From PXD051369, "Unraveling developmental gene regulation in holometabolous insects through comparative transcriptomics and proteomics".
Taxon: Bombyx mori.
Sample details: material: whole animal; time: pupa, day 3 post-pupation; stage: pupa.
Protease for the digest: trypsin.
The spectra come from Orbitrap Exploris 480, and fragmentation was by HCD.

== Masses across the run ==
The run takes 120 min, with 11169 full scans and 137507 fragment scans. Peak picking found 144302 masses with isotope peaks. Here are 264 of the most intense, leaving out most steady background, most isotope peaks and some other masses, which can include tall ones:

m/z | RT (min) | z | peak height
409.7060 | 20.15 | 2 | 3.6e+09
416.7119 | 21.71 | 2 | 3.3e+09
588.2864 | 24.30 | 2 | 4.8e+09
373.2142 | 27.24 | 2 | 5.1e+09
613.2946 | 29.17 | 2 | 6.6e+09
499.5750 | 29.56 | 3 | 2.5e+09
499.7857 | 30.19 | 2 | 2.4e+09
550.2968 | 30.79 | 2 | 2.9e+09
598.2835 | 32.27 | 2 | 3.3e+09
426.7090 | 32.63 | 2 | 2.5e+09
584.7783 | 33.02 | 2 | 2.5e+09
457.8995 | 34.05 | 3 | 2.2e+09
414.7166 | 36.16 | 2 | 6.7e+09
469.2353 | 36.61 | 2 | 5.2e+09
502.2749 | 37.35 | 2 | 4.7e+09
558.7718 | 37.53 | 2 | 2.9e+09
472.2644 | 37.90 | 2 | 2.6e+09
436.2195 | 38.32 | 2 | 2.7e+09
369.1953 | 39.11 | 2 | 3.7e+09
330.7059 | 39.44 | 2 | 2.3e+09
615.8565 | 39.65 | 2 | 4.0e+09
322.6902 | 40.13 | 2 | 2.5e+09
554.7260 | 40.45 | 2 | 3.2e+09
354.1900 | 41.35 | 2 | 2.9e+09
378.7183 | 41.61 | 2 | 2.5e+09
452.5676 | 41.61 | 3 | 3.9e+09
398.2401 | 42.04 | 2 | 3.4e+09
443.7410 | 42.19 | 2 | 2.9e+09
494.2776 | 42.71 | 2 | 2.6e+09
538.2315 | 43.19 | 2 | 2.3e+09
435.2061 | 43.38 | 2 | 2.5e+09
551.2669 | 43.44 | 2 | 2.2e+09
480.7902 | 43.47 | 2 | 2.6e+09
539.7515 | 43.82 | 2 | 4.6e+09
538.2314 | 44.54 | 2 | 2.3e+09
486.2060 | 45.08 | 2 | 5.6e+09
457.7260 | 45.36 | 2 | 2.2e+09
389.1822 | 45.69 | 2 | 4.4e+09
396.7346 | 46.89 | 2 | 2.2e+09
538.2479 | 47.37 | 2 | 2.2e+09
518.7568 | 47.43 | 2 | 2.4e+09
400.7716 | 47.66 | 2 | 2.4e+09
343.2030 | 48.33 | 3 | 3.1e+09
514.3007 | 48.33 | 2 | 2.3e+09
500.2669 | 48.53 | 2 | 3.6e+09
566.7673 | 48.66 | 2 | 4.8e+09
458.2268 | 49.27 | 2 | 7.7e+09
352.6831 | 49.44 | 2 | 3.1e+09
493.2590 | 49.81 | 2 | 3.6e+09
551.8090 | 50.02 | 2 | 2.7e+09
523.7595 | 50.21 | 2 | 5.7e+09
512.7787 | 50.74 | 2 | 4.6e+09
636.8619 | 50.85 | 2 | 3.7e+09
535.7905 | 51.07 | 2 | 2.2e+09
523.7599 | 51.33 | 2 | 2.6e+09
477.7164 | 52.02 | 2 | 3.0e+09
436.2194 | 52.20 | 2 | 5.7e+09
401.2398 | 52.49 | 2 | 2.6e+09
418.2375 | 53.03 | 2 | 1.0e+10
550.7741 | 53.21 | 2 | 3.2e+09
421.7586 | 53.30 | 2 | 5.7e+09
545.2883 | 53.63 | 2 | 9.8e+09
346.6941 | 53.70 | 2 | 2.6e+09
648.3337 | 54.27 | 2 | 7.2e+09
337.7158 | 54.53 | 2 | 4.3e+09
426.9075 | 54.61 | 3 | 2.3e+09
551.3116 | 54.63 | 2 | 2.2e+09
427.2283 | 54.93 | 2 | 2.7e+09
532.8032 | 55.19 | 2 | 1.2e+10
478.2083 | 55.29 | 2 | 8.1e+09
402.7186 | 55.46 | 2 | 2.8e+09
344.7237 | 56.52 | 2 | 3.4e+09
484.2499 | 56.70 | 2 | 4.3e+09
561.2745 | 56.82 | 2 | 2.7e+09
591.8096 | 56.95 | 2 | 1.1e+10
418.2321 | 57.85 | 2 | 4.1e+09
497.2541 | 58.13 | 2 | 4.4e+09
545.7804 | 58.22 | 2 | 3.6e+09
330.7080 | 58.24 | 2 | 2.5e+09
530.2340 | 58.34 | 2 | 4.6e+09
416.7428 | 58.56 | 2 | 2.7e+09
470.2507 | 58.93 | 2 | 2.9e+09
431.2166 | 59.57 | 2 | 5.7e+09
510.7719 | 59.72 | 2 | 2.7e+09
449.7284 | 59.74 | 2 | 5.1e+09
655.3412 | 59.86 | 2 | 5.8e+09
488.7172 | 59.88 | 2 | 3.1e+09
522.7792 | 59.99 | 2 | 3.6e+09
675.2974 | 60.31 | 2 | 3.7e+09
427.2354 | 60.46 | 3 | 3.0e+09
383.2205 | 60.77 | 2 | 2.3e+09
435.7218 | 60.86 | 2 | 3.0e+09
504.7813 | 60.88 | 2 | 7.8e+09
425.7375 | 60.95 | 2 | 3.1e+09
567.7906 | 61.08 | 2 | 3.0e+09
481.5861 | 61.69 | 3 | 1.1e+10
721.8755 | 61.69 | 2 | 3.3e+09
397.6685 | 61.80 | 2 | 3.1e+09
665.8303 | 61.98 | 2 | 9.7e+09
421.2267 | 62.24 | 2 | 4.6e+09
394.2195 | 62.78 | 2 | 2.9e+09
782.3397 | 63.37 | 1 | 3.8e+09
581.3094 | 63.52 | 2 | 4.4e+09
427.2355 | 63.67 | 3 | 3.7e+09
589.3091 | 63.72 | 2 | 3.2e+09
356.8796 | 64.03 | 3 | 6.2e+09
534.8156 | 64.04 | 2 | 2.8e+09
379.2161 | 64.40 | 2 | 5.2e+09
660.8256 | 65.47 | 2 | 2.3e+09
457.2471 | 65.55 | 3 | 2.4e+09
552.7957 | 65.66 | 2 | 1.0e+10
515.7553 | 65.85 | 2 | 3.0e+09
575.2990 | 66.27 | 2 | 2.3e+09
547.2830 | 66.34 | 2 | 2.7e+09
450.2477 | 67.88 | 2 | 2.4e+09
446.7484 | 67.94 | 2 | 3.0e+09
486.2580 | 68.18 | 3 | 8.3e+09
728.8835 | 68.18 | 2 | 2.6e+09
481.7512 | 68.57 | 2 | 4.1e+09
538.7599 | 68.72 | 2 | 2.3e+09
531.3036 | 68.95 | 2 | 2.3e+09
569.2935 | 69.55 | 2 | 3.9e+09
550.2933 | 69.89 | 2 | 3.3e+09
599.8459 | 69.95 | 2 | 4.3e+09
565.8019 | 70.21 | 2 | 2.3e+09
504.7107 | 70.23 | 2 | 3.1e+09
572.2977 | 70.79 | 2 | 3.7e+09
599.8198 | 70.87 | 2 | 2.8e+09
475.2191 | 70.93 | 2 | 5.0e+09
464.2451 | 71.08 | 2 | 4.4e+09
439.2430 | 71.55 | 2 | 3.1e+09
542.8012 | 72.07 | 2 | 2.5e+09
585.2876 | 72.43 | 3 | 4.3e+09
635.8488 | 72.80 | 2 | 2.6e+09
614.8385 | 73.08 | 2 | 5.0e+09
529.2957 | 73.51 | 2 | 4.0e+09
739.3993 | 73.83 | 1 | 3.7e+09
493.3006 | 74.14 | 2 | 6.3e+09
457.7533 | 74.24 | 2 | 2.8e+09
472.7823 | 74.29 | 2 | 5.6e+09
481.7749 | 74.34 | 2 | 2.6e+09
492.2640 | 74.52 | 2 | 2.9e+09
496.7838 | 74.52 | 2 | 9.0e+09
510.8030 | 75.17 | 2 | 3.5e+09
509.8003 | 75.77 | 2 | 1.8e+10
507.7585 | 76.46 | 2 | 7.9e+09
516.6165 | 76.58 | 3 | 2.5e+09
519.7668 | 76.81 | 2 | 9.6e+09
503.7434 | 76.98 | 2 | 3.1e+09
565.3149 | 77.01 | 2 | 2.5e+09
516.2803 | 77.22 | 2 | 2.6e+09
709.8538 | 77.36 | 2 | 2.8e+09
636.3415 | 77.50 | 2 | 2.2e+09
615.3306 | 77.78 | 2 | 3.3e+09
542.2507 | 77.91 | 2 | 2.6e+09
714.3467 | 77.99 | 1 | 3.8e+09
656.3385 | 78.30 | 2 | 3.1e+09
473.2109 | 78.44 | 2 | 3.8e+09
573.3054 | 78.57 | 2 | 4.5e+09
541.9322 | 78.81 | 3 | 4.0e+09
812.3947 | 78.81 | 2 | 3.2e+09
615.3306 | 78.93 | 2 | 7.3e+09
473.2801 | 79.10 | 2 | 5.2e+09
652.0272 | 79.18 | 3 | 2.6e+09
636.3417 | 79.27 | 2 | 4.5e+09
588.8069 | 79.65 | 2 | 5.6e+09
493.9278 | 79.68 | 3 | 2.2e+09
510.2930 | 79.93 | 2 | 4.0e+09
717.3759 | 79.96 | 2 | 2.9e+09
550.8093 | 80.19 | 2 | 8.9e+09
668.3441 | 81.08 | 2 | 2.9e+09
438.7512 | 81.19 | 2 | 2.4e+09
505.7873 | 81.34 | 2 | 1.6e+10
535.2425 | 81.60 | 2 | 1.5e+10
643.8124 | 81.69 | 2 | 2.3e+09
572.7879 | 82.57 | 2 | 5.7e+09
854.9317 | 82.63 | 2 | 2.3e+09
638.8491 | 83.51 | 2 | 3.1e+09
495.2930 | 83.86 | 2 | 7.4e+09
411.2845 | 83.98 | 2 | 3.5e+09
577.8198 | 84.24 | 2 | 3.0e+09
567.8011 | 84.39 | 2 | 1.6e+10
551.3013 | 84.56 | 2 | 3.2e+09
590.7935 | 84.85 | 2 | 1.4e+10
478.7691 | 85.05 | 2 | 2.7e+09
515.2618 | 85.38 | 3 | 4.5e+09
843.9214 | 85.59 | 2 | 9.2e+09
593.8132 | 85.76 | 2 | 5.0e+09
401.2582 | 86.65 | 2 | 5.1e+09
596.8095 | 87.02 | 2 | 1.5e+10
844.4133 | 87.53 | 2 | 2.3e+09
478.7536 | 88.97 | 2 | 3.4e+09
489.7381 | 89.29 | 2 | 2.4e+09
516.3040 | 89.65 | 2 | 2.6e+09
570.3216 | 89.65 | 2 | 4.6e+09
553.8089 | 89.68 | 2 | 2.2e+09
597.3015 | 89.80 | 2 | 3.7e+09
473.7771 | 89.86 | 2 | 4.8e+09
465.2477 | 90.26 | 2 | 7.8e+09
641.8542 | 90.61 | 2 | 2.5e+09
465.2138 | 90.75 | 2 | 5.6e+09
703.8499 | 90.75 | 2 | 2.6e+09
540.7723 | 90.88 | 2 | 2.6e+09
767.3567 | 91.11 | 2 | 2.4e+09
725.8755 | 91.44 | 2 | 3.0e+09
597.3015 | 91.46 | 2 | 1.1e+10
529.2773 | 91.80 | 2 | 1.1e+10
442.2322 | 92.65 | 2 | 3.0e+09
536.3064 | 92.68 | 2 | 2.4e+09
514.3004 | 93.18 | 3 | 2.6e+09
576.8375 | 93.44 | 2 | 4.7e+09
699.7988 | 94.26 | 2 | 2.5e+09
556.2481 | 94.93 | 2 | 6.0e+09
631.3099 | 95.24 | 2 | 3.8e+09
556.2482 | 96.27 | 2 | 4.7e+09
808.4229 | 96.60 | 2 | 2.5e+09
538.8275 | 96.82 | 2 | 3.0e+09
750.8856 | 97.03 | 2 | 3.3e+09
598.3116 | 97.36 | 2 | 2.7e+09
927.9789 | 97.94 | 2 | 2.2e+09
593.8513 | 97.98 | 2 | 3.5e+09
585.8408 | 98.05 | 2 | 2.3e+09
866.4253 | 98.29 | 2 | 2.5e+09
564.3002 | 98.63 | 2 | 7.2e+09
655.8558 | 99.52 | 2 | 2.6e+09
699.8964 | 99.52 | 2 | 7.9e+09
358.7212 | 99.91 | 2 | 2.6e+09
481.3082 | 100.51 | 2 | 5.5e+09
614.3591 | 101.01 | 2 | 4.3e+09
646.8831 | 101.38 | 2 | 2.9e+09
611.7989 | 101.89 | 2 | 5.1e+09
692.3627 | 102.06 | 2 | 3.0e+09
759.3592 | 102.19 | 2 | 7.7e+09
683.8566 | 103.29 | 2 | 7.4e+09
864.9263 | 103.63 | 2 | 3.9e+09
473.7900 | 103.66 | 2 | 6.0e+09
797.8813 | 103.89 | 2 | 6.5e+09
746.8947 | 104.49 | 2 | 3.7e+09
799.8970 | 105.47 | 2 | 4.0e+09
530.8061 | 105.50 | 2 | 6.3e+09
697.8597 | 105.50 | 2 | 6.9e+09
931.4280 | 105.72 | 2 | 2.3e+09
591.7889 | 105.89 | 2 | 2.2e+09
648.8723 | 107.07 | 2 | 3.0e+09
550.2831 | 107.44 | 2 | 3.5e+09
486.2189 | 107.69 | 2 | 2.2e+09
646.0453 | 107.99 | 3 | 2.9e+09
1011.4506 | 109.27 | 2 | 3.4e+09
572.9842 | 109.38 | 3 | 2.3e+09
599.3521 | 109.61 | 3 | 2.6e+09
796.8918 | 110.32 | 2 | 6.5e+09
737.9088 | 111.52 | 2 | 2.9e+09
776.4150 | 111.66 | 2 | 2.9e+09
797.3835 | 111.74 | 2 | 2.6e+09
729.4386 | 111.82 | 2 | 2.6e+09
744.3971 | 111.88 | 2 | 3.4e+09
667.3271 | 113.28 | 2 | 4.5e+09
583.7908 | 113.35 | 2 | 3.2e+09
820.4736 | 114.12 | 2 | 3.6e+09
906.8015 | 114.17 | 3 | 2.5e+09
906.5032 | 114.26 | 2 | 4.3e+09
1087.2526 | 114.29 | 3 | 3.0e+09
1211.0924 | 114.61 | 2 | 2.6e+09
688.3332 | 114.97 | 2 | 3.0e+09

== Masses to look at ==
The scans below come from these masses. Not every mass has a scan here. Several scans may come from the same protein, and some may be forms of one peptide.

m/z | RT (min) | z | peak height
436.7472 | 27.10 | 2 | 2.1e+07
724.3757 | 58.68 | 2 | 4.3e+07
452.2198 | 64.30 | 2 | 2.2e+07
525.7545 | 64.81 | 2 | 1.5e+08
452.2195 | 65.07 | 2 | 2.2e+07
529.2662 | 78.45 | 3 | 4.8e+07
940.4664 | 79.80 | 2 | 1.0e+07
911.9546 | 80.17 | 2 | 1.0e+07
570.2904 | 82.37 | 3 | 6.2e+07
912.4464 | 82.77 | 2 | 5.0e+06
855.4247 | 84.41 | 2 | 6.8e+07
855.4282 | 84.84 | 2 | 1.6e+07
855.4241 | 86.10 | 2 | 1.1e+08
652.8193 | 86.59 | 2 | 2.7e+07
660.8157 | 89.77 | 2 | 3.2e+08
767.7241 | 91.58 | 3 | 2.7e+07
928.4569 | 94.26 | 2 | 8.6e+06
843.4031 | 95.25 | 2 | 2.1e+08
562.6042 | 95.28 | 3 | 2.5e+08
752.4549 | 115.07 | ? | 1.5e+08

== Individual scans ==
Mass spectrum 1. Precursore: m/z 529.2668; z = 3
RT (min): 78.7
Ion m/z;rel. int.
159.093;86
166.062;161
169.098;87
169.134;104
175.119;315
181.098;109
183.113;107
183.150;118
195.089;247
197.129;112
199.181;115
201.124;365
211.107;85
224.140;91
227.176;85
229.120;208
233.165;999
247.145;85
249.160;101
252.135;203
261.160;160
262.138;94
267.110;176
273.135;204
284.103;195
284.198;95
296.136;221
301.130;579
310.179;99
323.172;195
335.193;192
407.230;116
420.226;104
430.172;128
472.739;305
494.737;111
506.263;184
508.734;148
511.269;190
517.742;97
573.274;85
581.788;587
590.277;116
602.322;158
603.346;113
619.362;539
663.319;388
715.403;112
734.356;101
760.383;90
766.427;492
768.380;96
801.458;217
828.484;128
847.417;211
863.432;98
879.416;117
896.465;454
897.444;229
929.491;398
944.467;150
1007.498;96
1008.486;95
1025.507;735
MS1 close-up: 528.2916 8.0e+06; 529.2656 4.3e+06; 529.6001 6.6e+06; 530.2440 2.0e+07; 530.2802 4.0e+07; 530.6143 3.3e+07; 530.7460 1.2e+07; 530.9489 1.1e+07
Top hit: FIYHEGERFPYK (99%)
From: Arylphorin (733005, Q1HPP4)
Assignments:
y2	310.179
y3	407.230
y6++	420.226
y7	896.465
y8	1025.507
y9++	581.788
y10++	663.319
b2	261.160
y8-H2O	1007.498
y8-NH3	1008.486
y9-NH3++	573.274
a2	233.165
internal-YHE	430.172

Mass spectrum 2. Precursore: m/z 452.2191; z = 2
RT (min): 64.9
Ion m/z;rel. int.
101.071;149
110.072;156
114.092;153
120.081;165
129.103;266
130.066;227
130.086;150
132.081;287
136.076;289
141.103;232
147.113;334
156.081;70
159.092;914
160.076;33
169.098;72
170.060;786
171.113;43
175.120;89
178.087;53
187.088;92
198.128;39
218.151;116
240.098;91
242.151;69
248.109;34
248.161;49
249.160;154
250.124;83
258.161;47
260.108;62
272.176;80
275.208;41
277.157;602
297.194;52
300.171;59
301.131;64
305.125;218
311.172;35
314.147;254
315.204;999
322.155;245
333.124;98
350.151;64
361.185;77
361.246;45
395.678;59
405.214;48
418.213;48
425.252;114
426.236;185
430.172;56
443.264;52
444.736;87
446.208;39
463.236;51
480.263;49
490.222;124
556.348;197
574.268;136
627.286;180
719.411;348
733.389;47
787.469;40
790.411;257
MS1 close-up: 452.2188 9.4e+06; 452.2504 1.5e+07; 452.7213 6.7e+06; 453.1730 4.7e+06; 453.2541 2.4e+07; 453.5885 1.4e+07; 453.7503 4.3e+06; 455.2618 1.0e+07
Top hit: IYHEGER (98%)
From: Arylphorin (733005, Q1HPP4)
Assignments:
y1	175.120
y3	361.185
y4	490.222
y5	627.286
y5++	314.147
y6++	395.678
b2	277.157
a2	249.160
immonium H	110.072
immonium Y	136.076

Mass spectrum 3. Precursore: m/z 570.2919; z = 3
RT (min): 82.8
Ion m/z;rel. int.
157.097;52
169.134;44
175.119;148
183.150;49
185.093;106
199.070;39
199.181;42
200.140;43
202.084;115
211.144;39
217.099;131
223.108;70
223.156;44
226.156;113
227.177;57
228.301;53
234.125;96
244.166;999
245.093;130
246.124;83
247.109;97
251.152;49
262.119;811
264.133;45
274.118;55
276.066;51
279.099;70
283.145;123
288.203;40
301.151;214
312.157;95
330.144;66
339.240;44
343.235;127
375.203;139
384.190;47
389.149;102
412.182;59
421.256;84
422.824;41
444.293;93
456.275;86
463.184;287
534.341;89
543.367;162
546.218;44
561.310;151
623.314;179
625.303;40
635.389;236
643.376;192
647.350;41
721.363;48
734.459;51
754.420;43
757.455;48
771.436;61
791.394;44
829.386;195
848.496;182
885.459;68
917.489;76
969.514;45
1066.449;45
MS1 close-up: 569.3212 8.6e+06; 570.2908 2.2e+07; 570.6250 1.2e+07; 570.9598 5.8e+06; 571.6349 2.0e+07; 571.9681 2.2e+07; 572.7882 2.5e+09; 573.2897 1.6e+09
Top hit: FNIPSYDTQSNVVPK (90%)
From: Arylphorin (733005, Q1HPP4)
Assignments:
y2	244.166
y3	343.235
y6	643.376
y7	771.436
b2	262.119
b3	375.203
y2-H2O	226.156
b2-NH3	245.093
a2	234.125
internal-SNV	301.151
internal-QSN	330.144
internal-PSYD	463.184
Likely also present: HIGSIDPAC[Carbamidomethyl]DVVAVVR [z=3] - y1 175.119, b2 251.152, y4 444.293, b6 623.314, y7 757.455, y8 917.489

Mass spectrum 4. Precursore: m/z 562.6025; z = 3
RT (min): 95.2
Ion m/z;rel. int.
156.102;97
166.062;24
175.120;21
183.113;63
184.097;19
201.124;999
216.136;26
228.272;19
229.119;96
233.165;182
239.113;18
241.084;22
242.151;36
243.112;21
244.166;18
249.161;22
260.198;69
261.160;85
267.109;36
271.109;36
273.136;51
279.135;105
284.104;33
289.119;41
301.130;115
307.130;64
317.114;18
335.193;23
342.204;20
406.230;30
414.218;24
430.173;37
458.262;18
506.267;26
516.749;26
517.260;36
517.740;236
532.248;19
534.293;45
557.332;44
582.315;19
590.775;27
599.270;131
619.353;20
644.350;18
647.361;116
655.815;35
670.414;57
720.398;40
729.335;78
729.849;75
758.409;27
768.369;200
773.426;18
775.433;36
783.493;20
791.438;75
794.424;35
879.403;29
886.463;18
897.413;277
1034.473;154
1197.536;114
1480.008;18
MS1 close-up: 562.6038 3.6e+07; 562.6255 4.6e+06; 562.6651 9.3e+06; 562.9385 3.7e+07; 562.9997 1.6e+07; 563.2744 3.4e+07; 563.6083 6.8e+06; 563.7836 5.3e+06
Top hit: DIFIYHEGERFPY (99%)
From: Arylphorin (733005, Q1HPP4)
Assignments:
y2	279.135
y6	768.369
y7	897.413
y8	1034.473
y8++	517.740
y9	1197.536
y9++	599.270
y10++	655.815
b2	229.119
y7-H2O	879.403
a2	201.124
internal-IF-CO	233.165
internal-HE-CO	239.113
internal-IF	261.160
internal-HE	267.109
internal-YH-CO	273.136
internal-YH	301.130
internal-IYH	414.218
internal-YHE	430.173

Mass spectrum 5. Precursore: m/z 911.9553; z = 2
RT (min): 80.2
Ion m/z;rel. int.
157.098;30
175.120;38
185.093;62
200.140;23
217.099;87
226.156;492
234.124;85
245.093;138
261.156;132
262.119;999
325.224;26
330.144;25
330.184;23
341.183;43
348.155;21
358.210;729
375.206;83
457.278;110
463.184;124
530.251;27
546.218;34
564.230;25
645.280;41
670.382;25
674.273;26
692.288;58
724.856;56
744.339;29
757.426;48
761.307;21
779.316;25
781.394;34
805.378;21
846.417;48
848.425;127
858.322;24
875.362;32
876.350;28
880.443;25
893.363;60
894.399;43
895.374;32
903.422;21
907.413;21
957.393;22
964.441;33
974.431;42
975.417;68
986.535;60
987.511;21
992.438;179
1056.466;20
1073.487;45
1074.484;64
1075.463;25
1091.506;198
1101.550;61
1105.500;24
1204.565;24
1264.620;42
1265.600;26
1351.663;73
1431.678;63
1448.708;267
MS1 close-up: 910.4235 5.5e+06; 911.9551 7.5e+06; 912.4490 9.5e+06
Against scan 3, this peptide measures about 114.04 Da heavier. The peaks in common include scan 3's b2 and b3. Moved by the same mass: that scan's y2 to 358.210 (y3 here), y3 to 457.278 (y4 here), y6 to 757.426 (y7 here).
Top hit: FNIPSYDTQSNVVPKN (99%)
From: Arylphorin (733005, Q1HPP4)
Assignments:
y2	261.156
y3	358.210
y4	457.278
y6	670.382
y7	757.426
y9	986.535
y10	1101.550
y11	1264.620
y12	1351.663
y13	1448.708
y13++	724.856
y14++	781.394
b2	262.119
b3	375.206
y3-NH3	341.183
y13-NH3	1431.678
b2-NH3	245.093
a2	234.124
internal-PS-CO	157.098
internal-PS	185.093
internal-PK	226.156
internal-VPK	325.224
internal-QSN	330.144
internal-PSY	348.155
internal-PSYD	463.184
internal-PSYDT	564.230
internal-PSYDTQ	692.288

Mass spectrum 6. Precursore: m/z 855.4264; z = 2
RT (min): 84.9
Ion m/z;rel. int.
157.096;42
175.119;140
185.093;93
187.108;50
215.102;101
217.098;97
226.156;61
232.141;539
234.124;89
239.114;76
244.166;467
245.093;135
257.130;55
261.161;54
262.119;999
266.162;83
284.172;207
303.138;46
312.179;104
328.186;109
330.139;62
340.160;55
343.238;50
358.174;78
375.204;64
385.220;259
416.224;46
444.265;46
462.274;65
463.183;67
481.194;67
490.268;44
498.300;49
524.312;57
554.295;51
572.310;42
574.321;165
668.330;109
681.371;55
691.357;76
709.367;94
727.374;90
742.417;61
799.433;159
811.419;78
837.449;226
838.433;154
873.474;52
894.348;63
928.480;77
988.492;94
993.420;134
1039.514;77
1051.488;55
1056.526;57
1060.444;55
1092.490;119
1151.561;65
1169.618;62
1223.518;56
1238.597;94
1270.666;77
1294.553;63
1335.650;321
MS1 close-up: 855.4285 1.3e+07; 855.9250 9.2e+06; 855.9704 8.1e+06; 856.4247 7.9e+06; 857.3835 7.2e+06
Against scan 3, this peptide measures about 0.98 Da heavier. Recurring here: that scan's b2, b3, y2 and y3.
Top hit: FNIPSYDTQSN[Deamidated]VVPK (90%); else FNIPSYDTQ[Deamidated]SNVVPK (10%)
The site of the modification is ambiguous.
From: Arylphorin (733005, Q1HPP4)
Assignments, assuming the first:
y2	244.166
y3	343.238
y8	873.474
y9	988.492
y10	1151.561
y11	1238.597
y12	1335.650
y12++	668.330
b2	262.119
b3	375.204
y2-H2O	226.156
b2-NH3	245.093
b3-NH3	358.174
a2	234.124
internal-PSYD	463.183

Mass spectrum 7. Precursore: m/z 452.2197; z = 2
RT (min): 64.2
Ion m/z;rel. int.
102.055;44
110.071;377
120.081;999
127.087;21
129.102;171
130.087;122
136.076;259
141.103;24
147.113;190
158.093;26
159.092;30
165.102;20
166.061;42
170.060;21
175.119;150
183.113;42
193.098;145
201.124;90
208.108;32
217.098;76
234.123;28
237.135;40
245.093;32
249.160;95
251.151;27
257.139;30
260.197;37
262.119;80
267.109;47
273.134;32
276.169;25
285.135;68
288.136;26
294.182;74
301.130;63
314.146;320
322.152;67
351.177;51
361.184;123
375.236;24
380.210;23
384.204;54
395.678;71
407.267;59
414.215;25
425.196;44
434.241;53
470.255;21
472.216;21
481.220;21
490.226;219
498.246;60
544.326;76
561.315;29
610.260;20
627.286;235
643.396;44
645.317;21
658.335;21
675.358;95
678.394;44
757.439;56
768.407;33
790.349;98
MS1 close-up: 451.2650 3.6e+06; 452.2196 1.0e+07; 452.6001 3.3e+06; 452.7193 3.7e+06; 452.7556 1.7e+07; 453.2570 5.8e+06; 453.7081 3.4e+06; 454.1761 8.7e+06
The same precursor as scan 2. Recurring here: scan 2's y1, y3, y4, y5, y5++ and y6++.
Top hit: IYHEGER (99%)
From: Arylphorin (733005, Q1HPP4)
Assignments:
y1	175.119
y3	361.184
y4	490.226
y5	627.286
y5++	314.146
y6	790.349
y6++	395.678
b3	414.215
y1-NH3	158.093
y4-H2O	472.216
y5-NH3	610.260
a2	249.160
immonium E	102.055
immonium H	110.071
immonium Y	136.076

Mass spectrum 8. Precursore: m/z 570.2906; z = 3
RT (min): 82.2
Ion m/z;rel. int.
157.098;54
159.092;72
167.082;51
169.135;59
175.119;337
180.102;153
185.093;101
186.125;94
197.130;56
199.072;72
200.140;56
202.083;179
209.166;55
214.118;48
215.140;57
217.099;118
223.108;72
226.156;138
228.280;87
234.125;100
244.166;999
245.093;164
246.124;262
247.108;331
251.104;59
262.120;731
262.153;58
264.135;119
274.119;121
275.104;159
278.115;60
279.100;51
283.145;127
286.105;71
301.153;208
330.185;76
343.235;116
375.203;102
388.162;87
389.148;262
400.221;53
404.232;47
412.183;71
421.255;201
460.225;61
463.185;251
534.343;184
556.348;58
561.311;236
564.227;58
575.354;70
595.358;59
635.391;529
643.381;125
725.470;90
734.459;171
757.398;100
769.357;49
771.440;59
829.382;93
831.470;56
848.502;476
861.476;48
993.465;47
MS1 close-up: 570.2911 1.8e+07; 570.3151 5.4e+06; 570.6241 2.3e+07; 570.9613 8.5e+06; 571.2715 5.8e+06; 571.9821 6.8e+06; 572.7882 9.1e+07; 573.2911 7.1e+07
Same precursor as scan 3. Recurring here: scan 3's b2, b3, y2, y3, y6 and y7.
Top hit: FNIPSYDTQSNVVPK (99%)
From: Arylphorin (733005, Q1HPP4)
Assignments:
y2	244.166
y3	343.235
y5	556.348
y6	643.381
y7	771.440
b2	262.120
b3	375.203
y2-H2O	226.156
b2-NH3	245.093
a2	234.125
internal-SNV	301.153
internal-SNVV	400.221
internal-PSYD	463.185
Likely also present: QYNVTIFVR [z=2] - y1 175.119, y3 421.255, y4 534.343, y5 635.391, y6 734.459, y7 848.502

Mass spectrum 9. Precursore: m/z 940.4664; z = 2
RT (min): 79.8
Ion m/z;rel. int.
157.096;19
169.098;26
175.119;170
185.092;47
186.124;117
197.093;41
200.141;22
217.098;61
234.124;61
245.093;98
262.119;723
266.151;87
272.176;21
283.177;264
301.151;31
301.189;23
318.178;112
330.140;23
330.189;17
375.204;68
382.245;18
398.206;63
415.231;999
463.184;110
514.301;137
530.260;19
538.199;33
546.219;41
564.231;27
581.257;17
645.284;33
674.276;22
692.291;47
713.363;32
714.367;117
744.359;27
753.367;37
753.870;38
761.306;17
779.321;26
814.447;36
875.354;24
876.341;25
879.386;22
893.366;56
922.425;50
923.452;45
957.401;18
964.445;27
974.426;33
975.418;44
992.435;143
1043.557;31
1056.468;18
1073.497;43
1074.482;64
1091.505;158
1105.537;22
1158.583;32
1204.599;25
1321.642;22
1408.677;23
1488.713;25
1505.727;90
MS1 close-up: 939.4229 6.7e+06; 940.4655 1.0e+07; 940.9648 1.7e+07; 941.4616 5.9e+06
Relative to scan 5, this peptide measures about 57.02 Da heavier. Shared peaks include that scan's b2 and b3. Shifted by that mass: that scan's y2 to 318.178, y3 to 415.231, y4 to 514.301, y7 to 814.447, y9 to 1043.557.
Top hit: FNIPSYDTQSNVVPK[Carbamidomethyl]N (75%)
From: Arylphorin (733005, Q1HPP4), if the peptide is right
Assignments:
y2	318.178
y3	415.231
y4	514.301
y7	814.447
y9	1043.557
y10	1158.583
y11	1321.642
y12	1408.677
y13	1505.727
y13++	753.367
b2	262.119
b3	375.204
y2-NH3	301.151
y3-NH3	398.206
y13-NH3	1488.713
y13-H2O++	744.359
b2-NH3	245.093
a2	234.124
internal-PS-CO	157.096
internal-PS	185.092
internal-PK[Carbamidomethyl]	283.177
internal-QSN	330.140
internal-VPK[Carbamidomethyl]	382.245
internal-PSYD	463.184
internal-PSYDT	564.231
internal-PSYDTQ	692.291
y13++ 13C	753.870

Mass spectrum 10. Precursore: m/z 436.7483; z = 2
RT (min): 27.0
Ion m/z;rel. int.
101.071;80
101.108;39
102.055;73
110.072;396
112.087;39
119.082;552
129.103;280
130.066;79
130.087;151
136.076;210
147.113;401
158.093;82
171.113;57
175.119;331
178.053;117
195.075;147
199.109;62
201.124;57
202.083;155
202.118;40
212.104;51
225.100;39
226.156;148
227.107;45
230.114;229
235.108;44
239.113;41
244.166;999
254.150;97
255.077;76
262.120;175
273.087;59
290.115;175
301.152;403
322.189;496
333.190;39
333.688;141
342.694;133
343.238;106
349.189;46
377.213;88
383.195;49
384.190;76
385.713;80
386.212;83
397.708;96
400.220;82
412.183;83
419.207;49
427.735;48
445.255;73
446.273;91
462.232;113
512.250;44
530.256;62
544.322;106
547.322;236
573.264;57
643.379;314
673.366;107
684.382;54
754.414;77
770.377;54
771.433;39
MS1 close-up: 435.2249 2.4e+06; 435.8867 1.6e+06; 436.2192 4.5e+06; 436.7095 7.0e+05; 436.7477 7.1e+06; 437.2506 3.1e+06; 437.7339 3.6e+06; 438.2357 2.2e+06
Compared with scan 8, this peptide measures about 836.37 Da lighter. Recurring here: scan 8's y2, y3, y6 and y7.
Top hit: TQSNVVPK (98%)
From: Arylphorin (733005, Q1HPP4)
Assignments:
y1	147.113
y2	244.166
y3	343.238
y6	643.379
y6++	322.189
y7	771.433
b2	230.114
b5	530.256
y1-H2O	129.103
y1-NH3	130.087
y2-H2O	226.156
y7-NH3	754.414
y7-H2O++	377.213
b2-H2O	212.104
b5-H2O	512.250
a2	202.118
precursor-H2O++	427.735
internal-SNV	301.152
internal-SNVV	400.220
immonium Q	101.071
immonium K	101.108

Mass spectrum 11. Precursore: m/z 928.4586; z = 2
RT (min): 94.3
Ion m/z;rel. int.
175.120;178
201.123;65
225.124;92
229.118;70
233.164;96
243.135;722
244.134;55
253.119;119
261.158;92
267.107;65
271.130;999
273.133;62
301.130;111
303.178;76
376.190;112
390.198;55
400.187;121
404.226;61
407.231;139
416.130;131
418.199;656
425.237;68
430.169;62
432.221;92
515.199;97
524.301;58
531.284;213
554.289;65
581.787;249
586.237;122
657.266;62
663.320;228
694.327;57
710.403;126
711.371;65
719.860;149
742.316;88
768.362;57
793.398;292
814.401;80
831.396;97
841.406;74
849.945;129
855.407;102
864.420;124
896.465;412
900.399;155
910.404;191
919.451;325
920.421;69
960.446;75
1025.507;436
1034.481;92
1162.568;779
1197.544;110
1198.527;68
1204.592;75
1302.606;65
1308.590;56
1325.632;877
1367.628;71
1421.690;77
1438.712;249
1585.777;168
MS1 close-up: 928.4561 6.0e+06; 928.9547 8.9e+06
Relative to scan 1, the neutral mass is about 270.12 Da heavier. Shared peaks include that scan's y3, y7, y8, y9++ and y10++. Moved by the same mass: scan 1's b2 to 531.284 (b4 here).
Top hit: [Acetyl]-DIFIYHEGERFPYK (80%)
From: Arylphorin (733005, Q1HPP4), if the peptide is right
Assignments:
y3	407.231
y5	710.403
y7	896.465
y8	1025.507
y9	1162.568
y9++	581.787
y10	1325.632
y10++	663.320
y11	1438.712
y11++	719.860
y12	1585.777
y12++	793.398
y13++	849.945
b2	271.130
b3	418.199
b4	531.284
b6	831.396
b7	960.446
b10	1302.606
b13++	855.407
y10-NH3	1308.590
y11-NH3	1421.690
b2-H2O	253.119
b3-H2O	400.187
a2	243.135
a3	390.198
precursor-H2O++	919.451
internal-IF-CO	233.164
internal-IF	261.158
internal-HE	267.107
internal-YH	301.130

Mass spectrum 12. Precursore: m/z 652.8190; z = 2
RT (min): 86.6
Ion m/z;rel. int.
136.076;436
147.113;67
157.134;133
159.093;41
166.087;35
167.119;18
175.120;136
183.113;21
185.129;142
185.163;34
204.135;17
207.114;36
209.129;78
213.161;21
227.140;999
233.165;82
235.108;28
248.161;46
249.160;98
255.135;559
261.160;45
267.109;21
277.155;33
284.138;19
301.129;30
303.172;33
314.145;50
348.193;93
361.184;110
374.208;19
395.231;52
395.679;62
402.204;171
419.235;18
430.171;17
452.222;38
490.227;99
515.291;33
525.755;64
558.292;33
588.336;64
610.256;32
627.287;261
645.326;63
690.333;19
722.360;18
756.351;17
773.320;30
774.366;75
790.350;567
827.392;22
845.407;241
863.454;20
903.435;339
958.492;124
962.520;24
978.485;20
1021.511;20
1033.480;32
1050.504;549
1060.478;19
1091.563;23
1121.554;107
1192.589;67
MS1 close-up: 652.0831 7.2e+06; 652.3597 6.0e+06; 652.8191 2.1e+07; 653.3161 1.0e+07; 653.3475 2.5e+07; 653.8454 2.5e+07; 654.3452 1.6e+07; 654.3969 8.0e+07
Relative to scan 7, this peptide measures about 401.20 Da heavier. Recurring here: scan 7's y1, y3, y4, y5, y5++, y6 and y6++.
Top hit: [Delta:H(2)C(2)]-DIFIYHEGER (70%)
From: Arylphorin (733005, Q1HPP4), if the peptide is right
Assignments:
y1	175.120
y3	361.184
y4	490.227
y5	627.287
y5++	314.145
y6	790.350
y6++	395.679
y7	903.435
y7++	452.222
y8	1050.504
y8++	525.755
b2	255.135
b3	402.204
b4	515.291
y5-NH3	610.256
y6-NH3	773.320
y8-NH3	1033.480
a2	227.140
a3	374.208
internal-IF-CO	233.165
internal-IY-CO	249.160
internal-IF	261.160
internal-HE	267.109
internal-IY	277.155
internal-YH	301.129
internal-YHE	430.171
immonium Y	136.076

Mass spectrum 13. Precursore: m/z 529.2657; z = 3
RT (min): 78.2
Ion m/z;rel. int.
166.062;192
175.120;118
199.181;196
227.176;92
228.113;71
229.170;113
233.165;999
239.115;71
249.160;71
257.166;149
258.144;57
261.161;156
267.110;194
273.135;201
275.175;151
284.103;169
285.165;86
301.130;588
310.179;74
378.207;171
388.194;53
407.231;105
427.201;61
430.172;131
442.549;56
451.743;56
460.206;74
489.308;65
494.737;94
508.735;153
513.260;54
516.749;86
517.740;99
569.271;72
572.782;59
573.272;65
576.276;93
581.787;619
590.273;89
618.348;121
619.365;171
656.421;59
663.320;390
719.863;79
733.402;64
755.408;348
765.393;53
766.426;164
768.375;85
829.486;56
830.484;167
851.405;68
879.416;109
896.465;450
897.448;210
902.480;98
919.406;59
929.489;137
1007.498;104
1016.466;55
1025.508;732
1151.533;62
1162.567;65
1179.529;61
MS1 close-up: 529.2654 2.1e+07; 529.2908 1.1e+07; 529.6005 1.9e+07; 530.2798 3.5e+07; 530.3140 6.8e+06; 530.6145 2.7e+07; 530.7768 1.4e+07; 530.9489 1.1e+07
Same precursor as scan 1. The peaks in common include that scan's b2, y2, y3, y7, y8, y9++ and y10++.
Top hit: FIYHEGERFPYK (99%)
From: Arylphorin (733005, Q1HPP4)
Assignments:
y2	310.179
y3	407.231
y7	896.465
y8	1025.508
y8++	513.260
y9	1162.567
y9++	581.787
y9+++	388.194
y10++	663.320
y10+++	442.549
y11++	719.863
b2	261.161
b8++	516.749
y8-H2O	1007.498
y9-H2O++	572.782
y9-NH3++	573.272
a2	233.165
internal-HE-CO	239.115
internal-HE	267.110
internal-YH-CO	273.135
internal-YH	301.130
internal-YHE	430.172

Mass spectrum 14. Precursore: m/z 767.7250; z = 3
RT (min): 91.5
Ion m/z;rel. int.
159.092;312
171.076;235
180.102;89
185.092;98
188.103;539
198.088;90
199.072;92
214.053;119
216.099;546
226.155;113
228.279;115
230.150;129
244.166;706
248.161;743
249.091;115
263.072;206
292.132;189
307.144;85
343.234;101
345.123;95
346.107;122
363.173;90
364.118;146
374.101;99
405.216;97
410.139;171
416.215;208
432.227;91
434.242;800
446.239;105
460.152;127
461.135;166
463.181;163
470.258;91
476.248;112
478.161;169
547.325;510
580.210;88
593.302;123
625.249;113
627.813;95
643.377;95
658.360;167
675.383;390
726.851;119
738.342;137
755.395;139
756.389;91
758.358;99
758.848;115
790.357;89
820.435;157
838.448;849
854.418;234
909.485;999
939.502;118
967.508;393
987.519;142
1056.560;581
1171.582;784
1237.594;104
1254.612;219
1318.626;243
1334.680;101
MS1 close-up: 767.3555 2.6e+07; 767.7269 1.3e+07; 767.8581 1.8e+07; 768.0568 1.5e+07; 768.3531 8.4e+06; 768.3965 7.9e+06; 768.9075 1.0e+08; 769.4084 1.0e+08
Top hit: [Carbamidomethyl]-FPYKFNIPSYDTQSNVVPK (30%); else FPYK[Carbamidomethyl]FNIPSYDTQSNVVPK (10%)
The site of the modification is ambiguous.
From: Arylphorin (733005, Q1HPP4), if the peptide is right
Assignments, assuming the first:
y2	244.166
y3	343.234
y6	643.377
y9	987.519
y11	1237.594
y12	1334.680
b4	593.302
b6	854.418
b7	967.508
y2-H2O	226.155

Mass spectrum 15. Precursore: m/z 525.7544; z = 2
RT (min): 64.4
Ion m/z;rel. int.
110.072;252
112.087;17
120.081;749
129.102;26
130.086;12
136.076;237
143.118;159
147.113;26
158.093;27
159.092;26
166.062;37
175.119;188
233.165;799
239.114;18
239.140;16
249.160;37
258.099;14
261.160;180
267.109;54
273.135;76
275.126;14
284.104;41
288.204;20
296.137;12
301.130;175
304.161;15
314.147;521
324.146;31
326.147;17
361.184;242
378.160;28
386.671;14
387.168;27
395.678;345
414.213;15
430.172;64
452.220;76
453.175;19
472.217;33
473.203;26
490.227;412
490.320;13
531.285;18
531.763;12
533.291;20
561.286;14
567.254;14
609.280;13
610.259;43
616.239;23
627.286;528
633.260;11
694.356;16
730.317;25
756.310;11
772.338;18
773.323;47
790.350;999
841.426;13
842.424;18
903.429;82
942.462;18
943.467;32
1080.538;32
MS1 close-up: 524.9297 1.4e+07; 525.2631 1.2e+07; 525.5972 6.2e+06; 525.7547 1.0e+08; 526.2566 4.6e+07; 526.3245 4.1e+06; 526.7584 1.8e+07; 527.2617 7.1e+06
Against scan 7, the neutral mass is about 147.07 Da heavier. Shared peaks include scan 7's y1, y3, y4, y5, y5++, y6 and y6++. Shifted by that mass: scan 7's b3 to 561.286 (b4 here).
Top hit: FIYHEGER (99%)
From: Arylphorin (733005, Q1HPP4)
Assignments:
y1	175.119
y2	304.161
y3	361.184
y4	490.227
y5	627.286
y5++	314.147
y6	790.350
y6++	395.678
y7	903.429
y7++	452.220
b2	261.160
b4	561.286
y1-NH3	158.093
y4-H2O	472.217
y4-NH3	473.203
y5-H2O	609.280
y5-NH3	610.259
y6-H2O	772.338
y6-NH3	773.323
y6-H2O++	386.671
y6-NH3++	387.168
a2	233.165
a4	533.291
internal-HE-CO	239.114
internal-HE	267.109
internal-YH-CO	273.135
internal-YH	301.130
internal-IYH	414.213
internal-YHE	430.172
internal-HEGE	453.175
immonium H	110.072
immonium R-NH3	112.087
immonium F	120.081
immonium Y	136.076

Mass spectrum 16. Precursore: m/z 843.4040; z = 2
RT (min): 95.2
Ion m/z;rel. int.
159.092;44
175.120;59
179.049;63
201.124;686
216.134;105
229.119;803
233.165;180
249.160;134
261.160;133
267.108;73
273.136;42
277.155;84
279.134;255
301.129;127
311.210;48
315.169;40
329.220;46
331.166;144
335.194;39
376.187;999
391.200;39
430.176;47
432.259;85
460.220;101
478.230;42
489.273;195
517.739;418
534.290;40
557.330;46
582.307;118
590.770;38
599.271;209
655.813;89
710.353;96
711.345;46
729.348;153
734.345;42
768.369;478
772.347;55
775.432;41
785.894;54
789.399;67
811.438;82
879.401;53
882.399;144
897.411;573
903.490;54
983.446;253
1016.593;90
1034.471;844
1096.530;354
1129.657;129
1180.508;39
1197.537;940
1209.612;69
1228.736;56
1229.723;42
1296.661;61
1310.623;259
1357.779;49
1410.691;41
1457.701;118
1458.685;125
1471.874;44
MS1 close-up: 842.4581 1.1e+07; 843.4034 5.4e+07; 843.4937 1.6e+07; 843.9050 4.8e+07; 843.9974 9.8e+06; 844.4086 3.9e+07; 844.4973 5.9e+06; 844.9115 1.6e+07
Same neutral mass as scan 4, in a different charge state and at about the same time. Shared peaks include that scan's y2, y6, y7, y8, y8++, y9, y9++ and y10++.
Top hit: DIFIYHEGERFPY (99%)
From: Arylphorin (733005, Q1HPP4)
Assignments:
y2	279.134
y4	582.307
y5	711.345
y6	768.369
y7	897.411
y8	1034.471
y8++	517.739
y9	1197.537
y9++	599.271
y10	1310.623
y10++	655.813
y11++	729.348
y12++	785.894
b2	229.119
b3	376.187
b4	489.273
b6	789.399
y7-H2O	879.401
y9-NH3	1180.508
a2	201.124
internal-IF-CO	233.165
internal-IY-CO	249.160
internal-IF	261.160
internal-HE	267.108
internal-YH-CO	273.136
internal-IY	277.155
internal-YH	301.129
internal-YHE	430.176

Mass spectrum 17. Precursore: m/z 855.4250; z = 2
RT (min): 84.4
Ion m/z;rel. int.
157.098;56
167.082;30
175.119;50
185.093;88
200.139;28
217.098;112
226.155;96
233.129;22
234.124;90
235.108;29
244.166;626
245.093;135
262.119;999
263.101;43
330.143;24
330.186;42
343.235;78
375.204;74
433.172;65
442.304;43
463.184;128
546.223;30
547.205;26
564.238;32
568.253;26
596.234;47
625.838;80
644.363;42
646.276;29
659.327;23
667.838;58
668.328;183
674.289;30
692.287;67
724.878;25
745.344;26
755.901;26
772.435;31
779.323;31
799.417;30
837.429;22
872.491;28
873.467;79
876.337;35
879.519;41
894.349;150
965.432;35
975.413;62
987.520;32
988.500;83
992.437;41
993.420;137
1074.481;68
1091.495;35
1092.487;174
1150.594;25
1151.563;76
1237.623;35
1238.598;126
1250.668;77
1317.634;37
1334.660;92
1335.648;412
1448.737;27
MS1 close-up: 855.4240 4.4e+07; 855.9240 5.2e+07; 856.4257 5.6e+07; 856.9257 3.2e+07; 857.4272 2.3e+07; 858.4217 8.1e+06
Same precursor as scan 6 and at about the same time. Shared peaks include scan 6's y2, y3, y8, y9, y10, y11, y12 and y12++.
Top hit: FNIPSYDTQSN[Deamidated]VVPK (98%)
From: Arylphorin (733005, Q1HPP4)
Assignments:
y2	244.166
y3	343.235
y4	442.304
y6	644.363
y8	873.467
y9	988.500
y10	1151.563
y11	1238.598
y12	1335.648
y12++	668.328
y13	1448.737
y13++	724.878
b2	262.119
b3	375.204
y2-H2O	226.155
y12-H2O	1317.634
y12-H2O++	659.327
b2-NH3	245.093
a2	234.124
internal-PS-CO	157.098
internal-PS-H2O	167.082
internal-PS	185.093
internal-PSYD	463.184
internal-PSYDTQ	692.287

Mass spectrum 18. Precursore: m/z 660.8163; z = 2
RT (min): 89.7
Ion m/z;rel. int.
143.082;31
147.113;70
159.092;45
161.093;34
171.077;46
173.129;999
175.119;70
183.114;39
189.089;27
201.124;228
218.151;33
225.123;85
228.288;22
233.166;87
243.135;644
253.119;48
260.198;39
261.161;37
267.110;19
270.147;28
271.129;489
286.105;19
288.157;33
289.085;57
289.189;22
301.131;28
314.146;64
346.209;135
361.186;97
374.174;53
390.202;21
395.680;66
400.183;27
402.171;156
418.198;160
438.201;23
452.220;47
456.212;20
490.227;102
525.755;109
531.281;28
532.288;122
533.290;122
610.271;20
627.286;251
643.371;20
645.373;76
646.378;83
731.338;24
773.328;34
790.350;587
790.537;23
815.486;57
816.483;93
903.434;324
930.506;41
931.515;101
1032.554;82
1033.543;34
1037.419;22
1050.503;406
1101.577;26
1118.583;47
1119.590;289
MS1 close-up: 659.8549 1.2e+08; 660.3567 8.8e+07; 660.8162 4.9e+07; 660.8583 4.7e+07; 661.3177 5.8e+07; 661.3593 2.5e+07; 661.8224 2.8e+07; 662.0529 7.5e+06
Top hit: [Acetyl]-DIFIYHEGER (30%)
From: Arylphorin (733005, Q1HPP4), if the peptide is right
Assignments:
y1	175.119
y3	361.186
y4	490.227
y5	627.286
y5++	314.146
y6	790.350
y6++	395.680
y7	903.434
y7++	452.220
y8	1050.503
y8++	525.755
b2	271.129
b3	418.198
b4	531.281
y6-NH3	773.328
b2-H2O	253.119
b3-H2O	400.183
a2	243.135
a3	390.202
internal-IF-CO	233.166
internal-IF	261.161
internal-HE	267.110
internal-YH	301.131

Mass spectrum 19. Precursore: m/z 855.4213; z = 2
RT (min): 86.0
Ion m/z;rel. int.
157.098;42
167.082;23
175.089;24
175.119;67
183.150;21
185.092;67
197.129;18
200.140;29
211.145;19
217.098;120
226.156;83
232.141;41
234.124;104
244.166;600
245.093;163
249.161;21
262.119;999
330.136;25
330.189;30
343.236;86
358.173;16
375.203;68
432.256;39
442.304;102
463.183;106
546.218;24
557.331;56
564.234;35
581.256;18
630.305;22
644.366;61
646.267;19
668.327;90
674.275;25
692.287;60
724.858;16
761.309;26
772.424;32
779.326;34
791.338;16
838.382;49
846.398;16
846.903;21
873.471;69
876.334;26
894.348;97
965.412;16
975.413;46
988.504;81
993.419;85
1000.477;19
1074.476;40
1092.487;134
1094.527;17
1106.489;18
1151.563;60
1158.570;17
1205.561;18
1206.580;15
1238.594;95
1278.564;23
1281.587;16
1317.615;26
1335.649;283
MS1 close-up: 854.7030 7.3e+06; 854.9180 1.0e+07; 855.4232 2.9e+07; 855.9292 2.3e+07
Same precursor as scan 17, but 2 min later. Recurring here: scan 17's y4, y6, y8, y9, y10, y11, y12 and y12++.
Top hit: FNIPSYDTQSN[Deamidated]VVPK (99%)
From: Arylphorin (733005, Q1HPP4)
Assignments:
y2	244.166
y3	343.236
y4	442.304
y5	557.331
y6	644.366
y7	772.424
y8	873.471
y9	988.504
y10	1151.563
y11	1238.594
y12	1335.649
y12++	668.327
b2	262.119
b3	375.203
y2-H2O	226.156
b2-NH3	245.093
b3-NH3	358.173
a2	234.124
internal-PS-CO	157.098
internal-PS-H2O	167.082
internal-IP-CO	183.150
internal-PS	185.092
internal-VP	197.129
internal-IP	211.145
internal-PSYD	463.183
internal-PSYDT	564.234
internal-PSYDTQ	692.287

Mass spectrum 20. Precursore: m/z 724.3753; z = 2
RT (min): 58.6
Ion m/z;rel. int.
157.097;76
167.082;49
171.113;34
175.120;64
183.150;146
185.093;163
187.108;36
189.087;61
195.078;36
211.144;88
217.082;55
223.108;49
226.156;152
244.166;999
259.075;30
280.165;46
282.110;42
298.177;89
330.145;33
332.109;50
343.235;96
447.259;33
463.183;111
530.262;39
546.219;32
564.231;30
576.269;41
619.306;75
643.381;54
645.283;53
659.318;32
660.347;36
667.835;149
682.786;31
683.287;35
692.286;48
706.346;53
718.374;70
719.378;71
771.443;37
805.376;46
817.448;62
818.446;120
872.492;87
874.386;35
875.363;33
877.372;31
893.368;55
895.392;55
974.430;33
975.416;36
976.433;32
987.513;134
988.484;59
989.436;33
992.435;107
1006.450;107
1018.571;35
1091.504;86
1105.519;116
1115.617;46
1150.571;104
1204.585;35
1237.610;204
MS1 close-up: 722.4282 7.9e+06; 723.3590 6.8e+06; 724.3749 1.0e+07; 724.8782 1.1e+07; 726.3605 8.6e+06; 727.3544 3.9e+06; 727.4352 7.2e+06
Against scan 8, the neutral mass is about 261.11 Da lighter. Recurring here: that scan's y2, y3, y6 and y7.
Top hit: IPSYDTQSNVVPK (99%)
From: Arylphorin (733005, Q1HPP4)
Assignments:
y2	244.166
y3	343.235
y6	643.381
y7	771.443
y8	872.492
y9	987.513
y10	1150.571
y11	1237.610
y11++	619.306
y12++	667.835
b2	211.144
b3	298.177
b5	576.269
b7	805.376
b9	1006.450
b10	1105.519
b11	1204.585
y2-H2O	226.156
y12-NH3++	659.318
b3-H2O	280.165
a2	183.150
internal-PS-CO	157.097
internal-PS-H2O	167.082
internal-PS	185.093
internal-DT-CO	189.087
internal-DT	217.082
internal-QSN	330.145
internal-PSYD	463.183
internal-PSYDT	564.231
internal-PSYDTQ	692.286

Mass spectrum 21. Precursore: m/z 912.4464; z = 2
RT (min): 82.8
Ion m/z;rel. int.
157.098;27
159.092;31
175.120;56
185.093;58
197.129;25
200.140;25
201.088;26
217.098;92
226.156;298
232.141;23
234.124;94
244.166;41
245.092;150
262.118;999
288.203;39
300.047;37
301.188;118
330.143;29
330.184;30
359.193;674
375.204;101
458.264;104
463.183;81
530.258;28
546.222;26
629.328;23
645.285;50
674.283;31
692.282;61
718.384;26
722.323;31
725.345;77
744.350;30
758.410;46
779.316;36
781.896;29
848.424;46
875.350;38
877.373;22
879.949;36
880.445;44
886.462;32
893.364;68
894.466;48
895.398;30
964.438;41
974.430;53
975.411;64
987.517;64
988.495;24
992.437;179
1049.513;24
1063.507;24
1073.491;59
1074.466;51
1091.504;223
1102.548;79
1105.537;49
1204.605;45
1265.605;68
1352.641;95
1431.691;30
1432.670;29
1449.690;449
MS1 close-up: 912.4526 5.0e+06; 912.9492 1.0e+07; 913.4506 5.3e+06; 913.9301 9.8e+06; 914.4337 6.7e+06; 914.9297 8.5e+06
Compared with scan 5, the neutral mass is about 0.98 Da heavier. Recurring here: scan 5's b2 and b3. Moved by the same mass: scan 5's y3 to 359.193, y4 to 458.264, y7 to 758.410, y9 to 987.517, y10 to 1102.548.
Top hit: FNIPSYDTQSNVVPKN[Deamidated] (98%)
From: Arylphorin (733005, Q1HPP4)
Assignments:
y3	359.193
y4	458.264
y7	758.410
y8	886.462
y9	987.517
y10	1102.548
y11	1265.605
y12	1352.641
y13	1449.690
y13++	725.345
y14++	781.896
b2	262.118
b3	375.204
y13-H2O	1431.691
y13-NH3	1432.670
b2-NH3	245.092
a2	234.124
internal-PS-CO	157.098
internal-PS	185.093
internal-VP	197.129
internal-PK	226.156
internal-QSN	330.143
internal-PSYD	463.183

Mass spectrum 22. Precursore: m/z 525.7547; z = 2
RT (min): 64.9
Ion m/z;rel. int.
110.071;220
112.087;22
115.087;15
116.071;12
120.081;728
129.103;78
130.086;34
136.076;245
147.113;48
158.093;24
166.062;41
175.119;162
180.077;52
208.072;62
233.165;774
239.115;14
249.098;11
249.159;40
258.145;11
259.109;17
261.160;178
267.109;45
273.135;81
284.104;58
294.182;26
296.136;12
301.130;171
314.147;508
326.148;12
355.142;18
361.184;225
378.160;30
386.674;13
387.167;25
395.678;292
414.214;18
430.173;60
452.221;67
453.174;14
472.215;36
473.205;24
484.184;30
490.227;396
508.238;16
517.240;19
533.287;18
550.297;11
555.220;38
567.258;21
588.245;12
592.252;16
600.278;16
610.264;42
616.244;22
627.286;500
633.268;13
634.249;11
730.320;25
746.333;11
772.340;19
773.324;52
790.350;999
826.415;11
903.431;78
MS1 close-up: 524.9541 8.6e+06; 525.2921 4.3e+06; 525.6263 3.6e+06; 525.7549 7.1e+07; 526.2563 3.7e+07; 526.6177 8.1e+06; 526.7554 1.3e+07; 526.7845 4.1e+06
The same precursor as scan 15. The peaks in common include scan 15's y3, y4, y5, y5++, y6, y6++, y7 and y7++.
Top hit: FIYHEGER (99%)
From: Arylphorin (733005, Q1HPP4)
Assignments:
y1	175.119
y3	361.184
y4	490.227
y5	627.286
y5++	314.147
y6	790.350
y6++	395.678
y7	903.431
y7++	452.221
b2	261.160
y1-NH3	158.093
y4-H2O	472.215
y4-NH3	473.205
y5-NH3	610.264
y6-H2O	772.340
y6-NH3	773.324
y6-H2O++	386.674
y6-NH3++	387.167
a2	233.165
precursor-NH3++	517.240
internal-HE-CO	239.115
internal-HE-H2O	249.098
internal-HE	267.109
internal-YH-CO	273.135
internal-YH	301.130
internal-IYH	414.214
internal-YHE	430.173
internal-HEGE	453.174
immonium H	110.071
immonium R-NH3	112.087
immonium F	120.081
immonium Y	136.076

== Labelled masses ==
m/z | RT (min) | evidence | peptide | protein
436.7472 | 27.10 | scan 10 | TQSNVVPK | Arylphorin (Q1HPP4)
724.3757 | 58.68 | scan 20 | IPSYDTQSNVVPK | Arylphorin (Q1HPP4)
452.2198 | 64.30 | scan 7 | IYHEGER | Arylphorin (Q1HPP4)
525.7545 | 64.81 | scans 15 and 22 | FIYHEGER | Arylphorin (Q1HPP4)
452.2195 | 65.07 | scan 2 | IYHEGER | Arylphorin (Q1HPP4)
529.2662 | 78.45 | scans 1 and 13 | FIYHEGERFPYK | Arylphorin (Q1HPP4)
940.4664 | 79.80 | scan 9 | FNIPSYDTQSNVVPK[Carbamidomethyl]N (uncertain) | Arylphorin (Q1HPP4), if the peptide is right
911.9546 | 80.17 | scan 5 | FNIPSYDTQSNVVPKN | Arylphorin (Q1HPP4)
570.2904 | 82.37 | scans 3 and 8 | FNIPSYDTQSNVVPK | Arylphorin (Q1HPP4)
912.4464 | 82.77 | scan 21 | FNIPSYDTQSNVVPKN[Deamidated] | Arylphorin (Q1HPP4)
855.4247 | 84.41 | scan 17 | FNIPSYDTQSN[Deamidated]VVPK | Arylphorin (Q1HPP4)
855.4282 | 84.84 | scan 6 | FNIPSYDTQSN[Deamidated]VVPK (site uncertain) | Arylphorin (Q1HPP4)
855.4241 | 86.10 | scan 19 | FNIPSYDTQSN[Deamidated]VVPK | Arylphorin (Q1HPP4)
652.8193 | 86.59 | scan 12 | [Delta:H(2)C(2)]-DIFIYHEGER (uncertain) | Arylphorin (Q1HPP4), if the peptide is right
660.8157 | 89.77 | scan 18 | [Acetyl]-DIFIYHEGER (only a guess) | Arylphorin (Q1HPP4), if the peptide is right
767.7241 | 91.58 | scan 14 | [Carbamidomethyl]-FPYKFNIPSYDTQSNVVPK (only a guess) | Arylphorin (Q1HPP4), if the peptide is right
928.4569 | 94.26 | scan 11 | [Acetyl]-DIFIYHEGERFPYK (uncertain) | Arylphorin (Q1HPP4), if the peptide is right
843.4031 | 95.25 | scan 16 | DIFIYHEGERFPY | Arylphorin (Q1HPP4)
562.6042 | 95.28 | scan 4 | DIFIYHEGERFPY | Arylphorin (Q1HPP4)
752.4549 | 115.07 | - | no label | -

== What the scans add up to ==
- Scans 1, 2, 3, 4, 5, 6, 7, 8, 10, 13, 15, 16, 17, 19, 20, 21 and 22: 8 peptides of Arylphorin (733005, Q1HPP4). These scans cover residues 674-703 of its 703 residues. Scans 9, 11, 12, 14 and 18 may belong here too.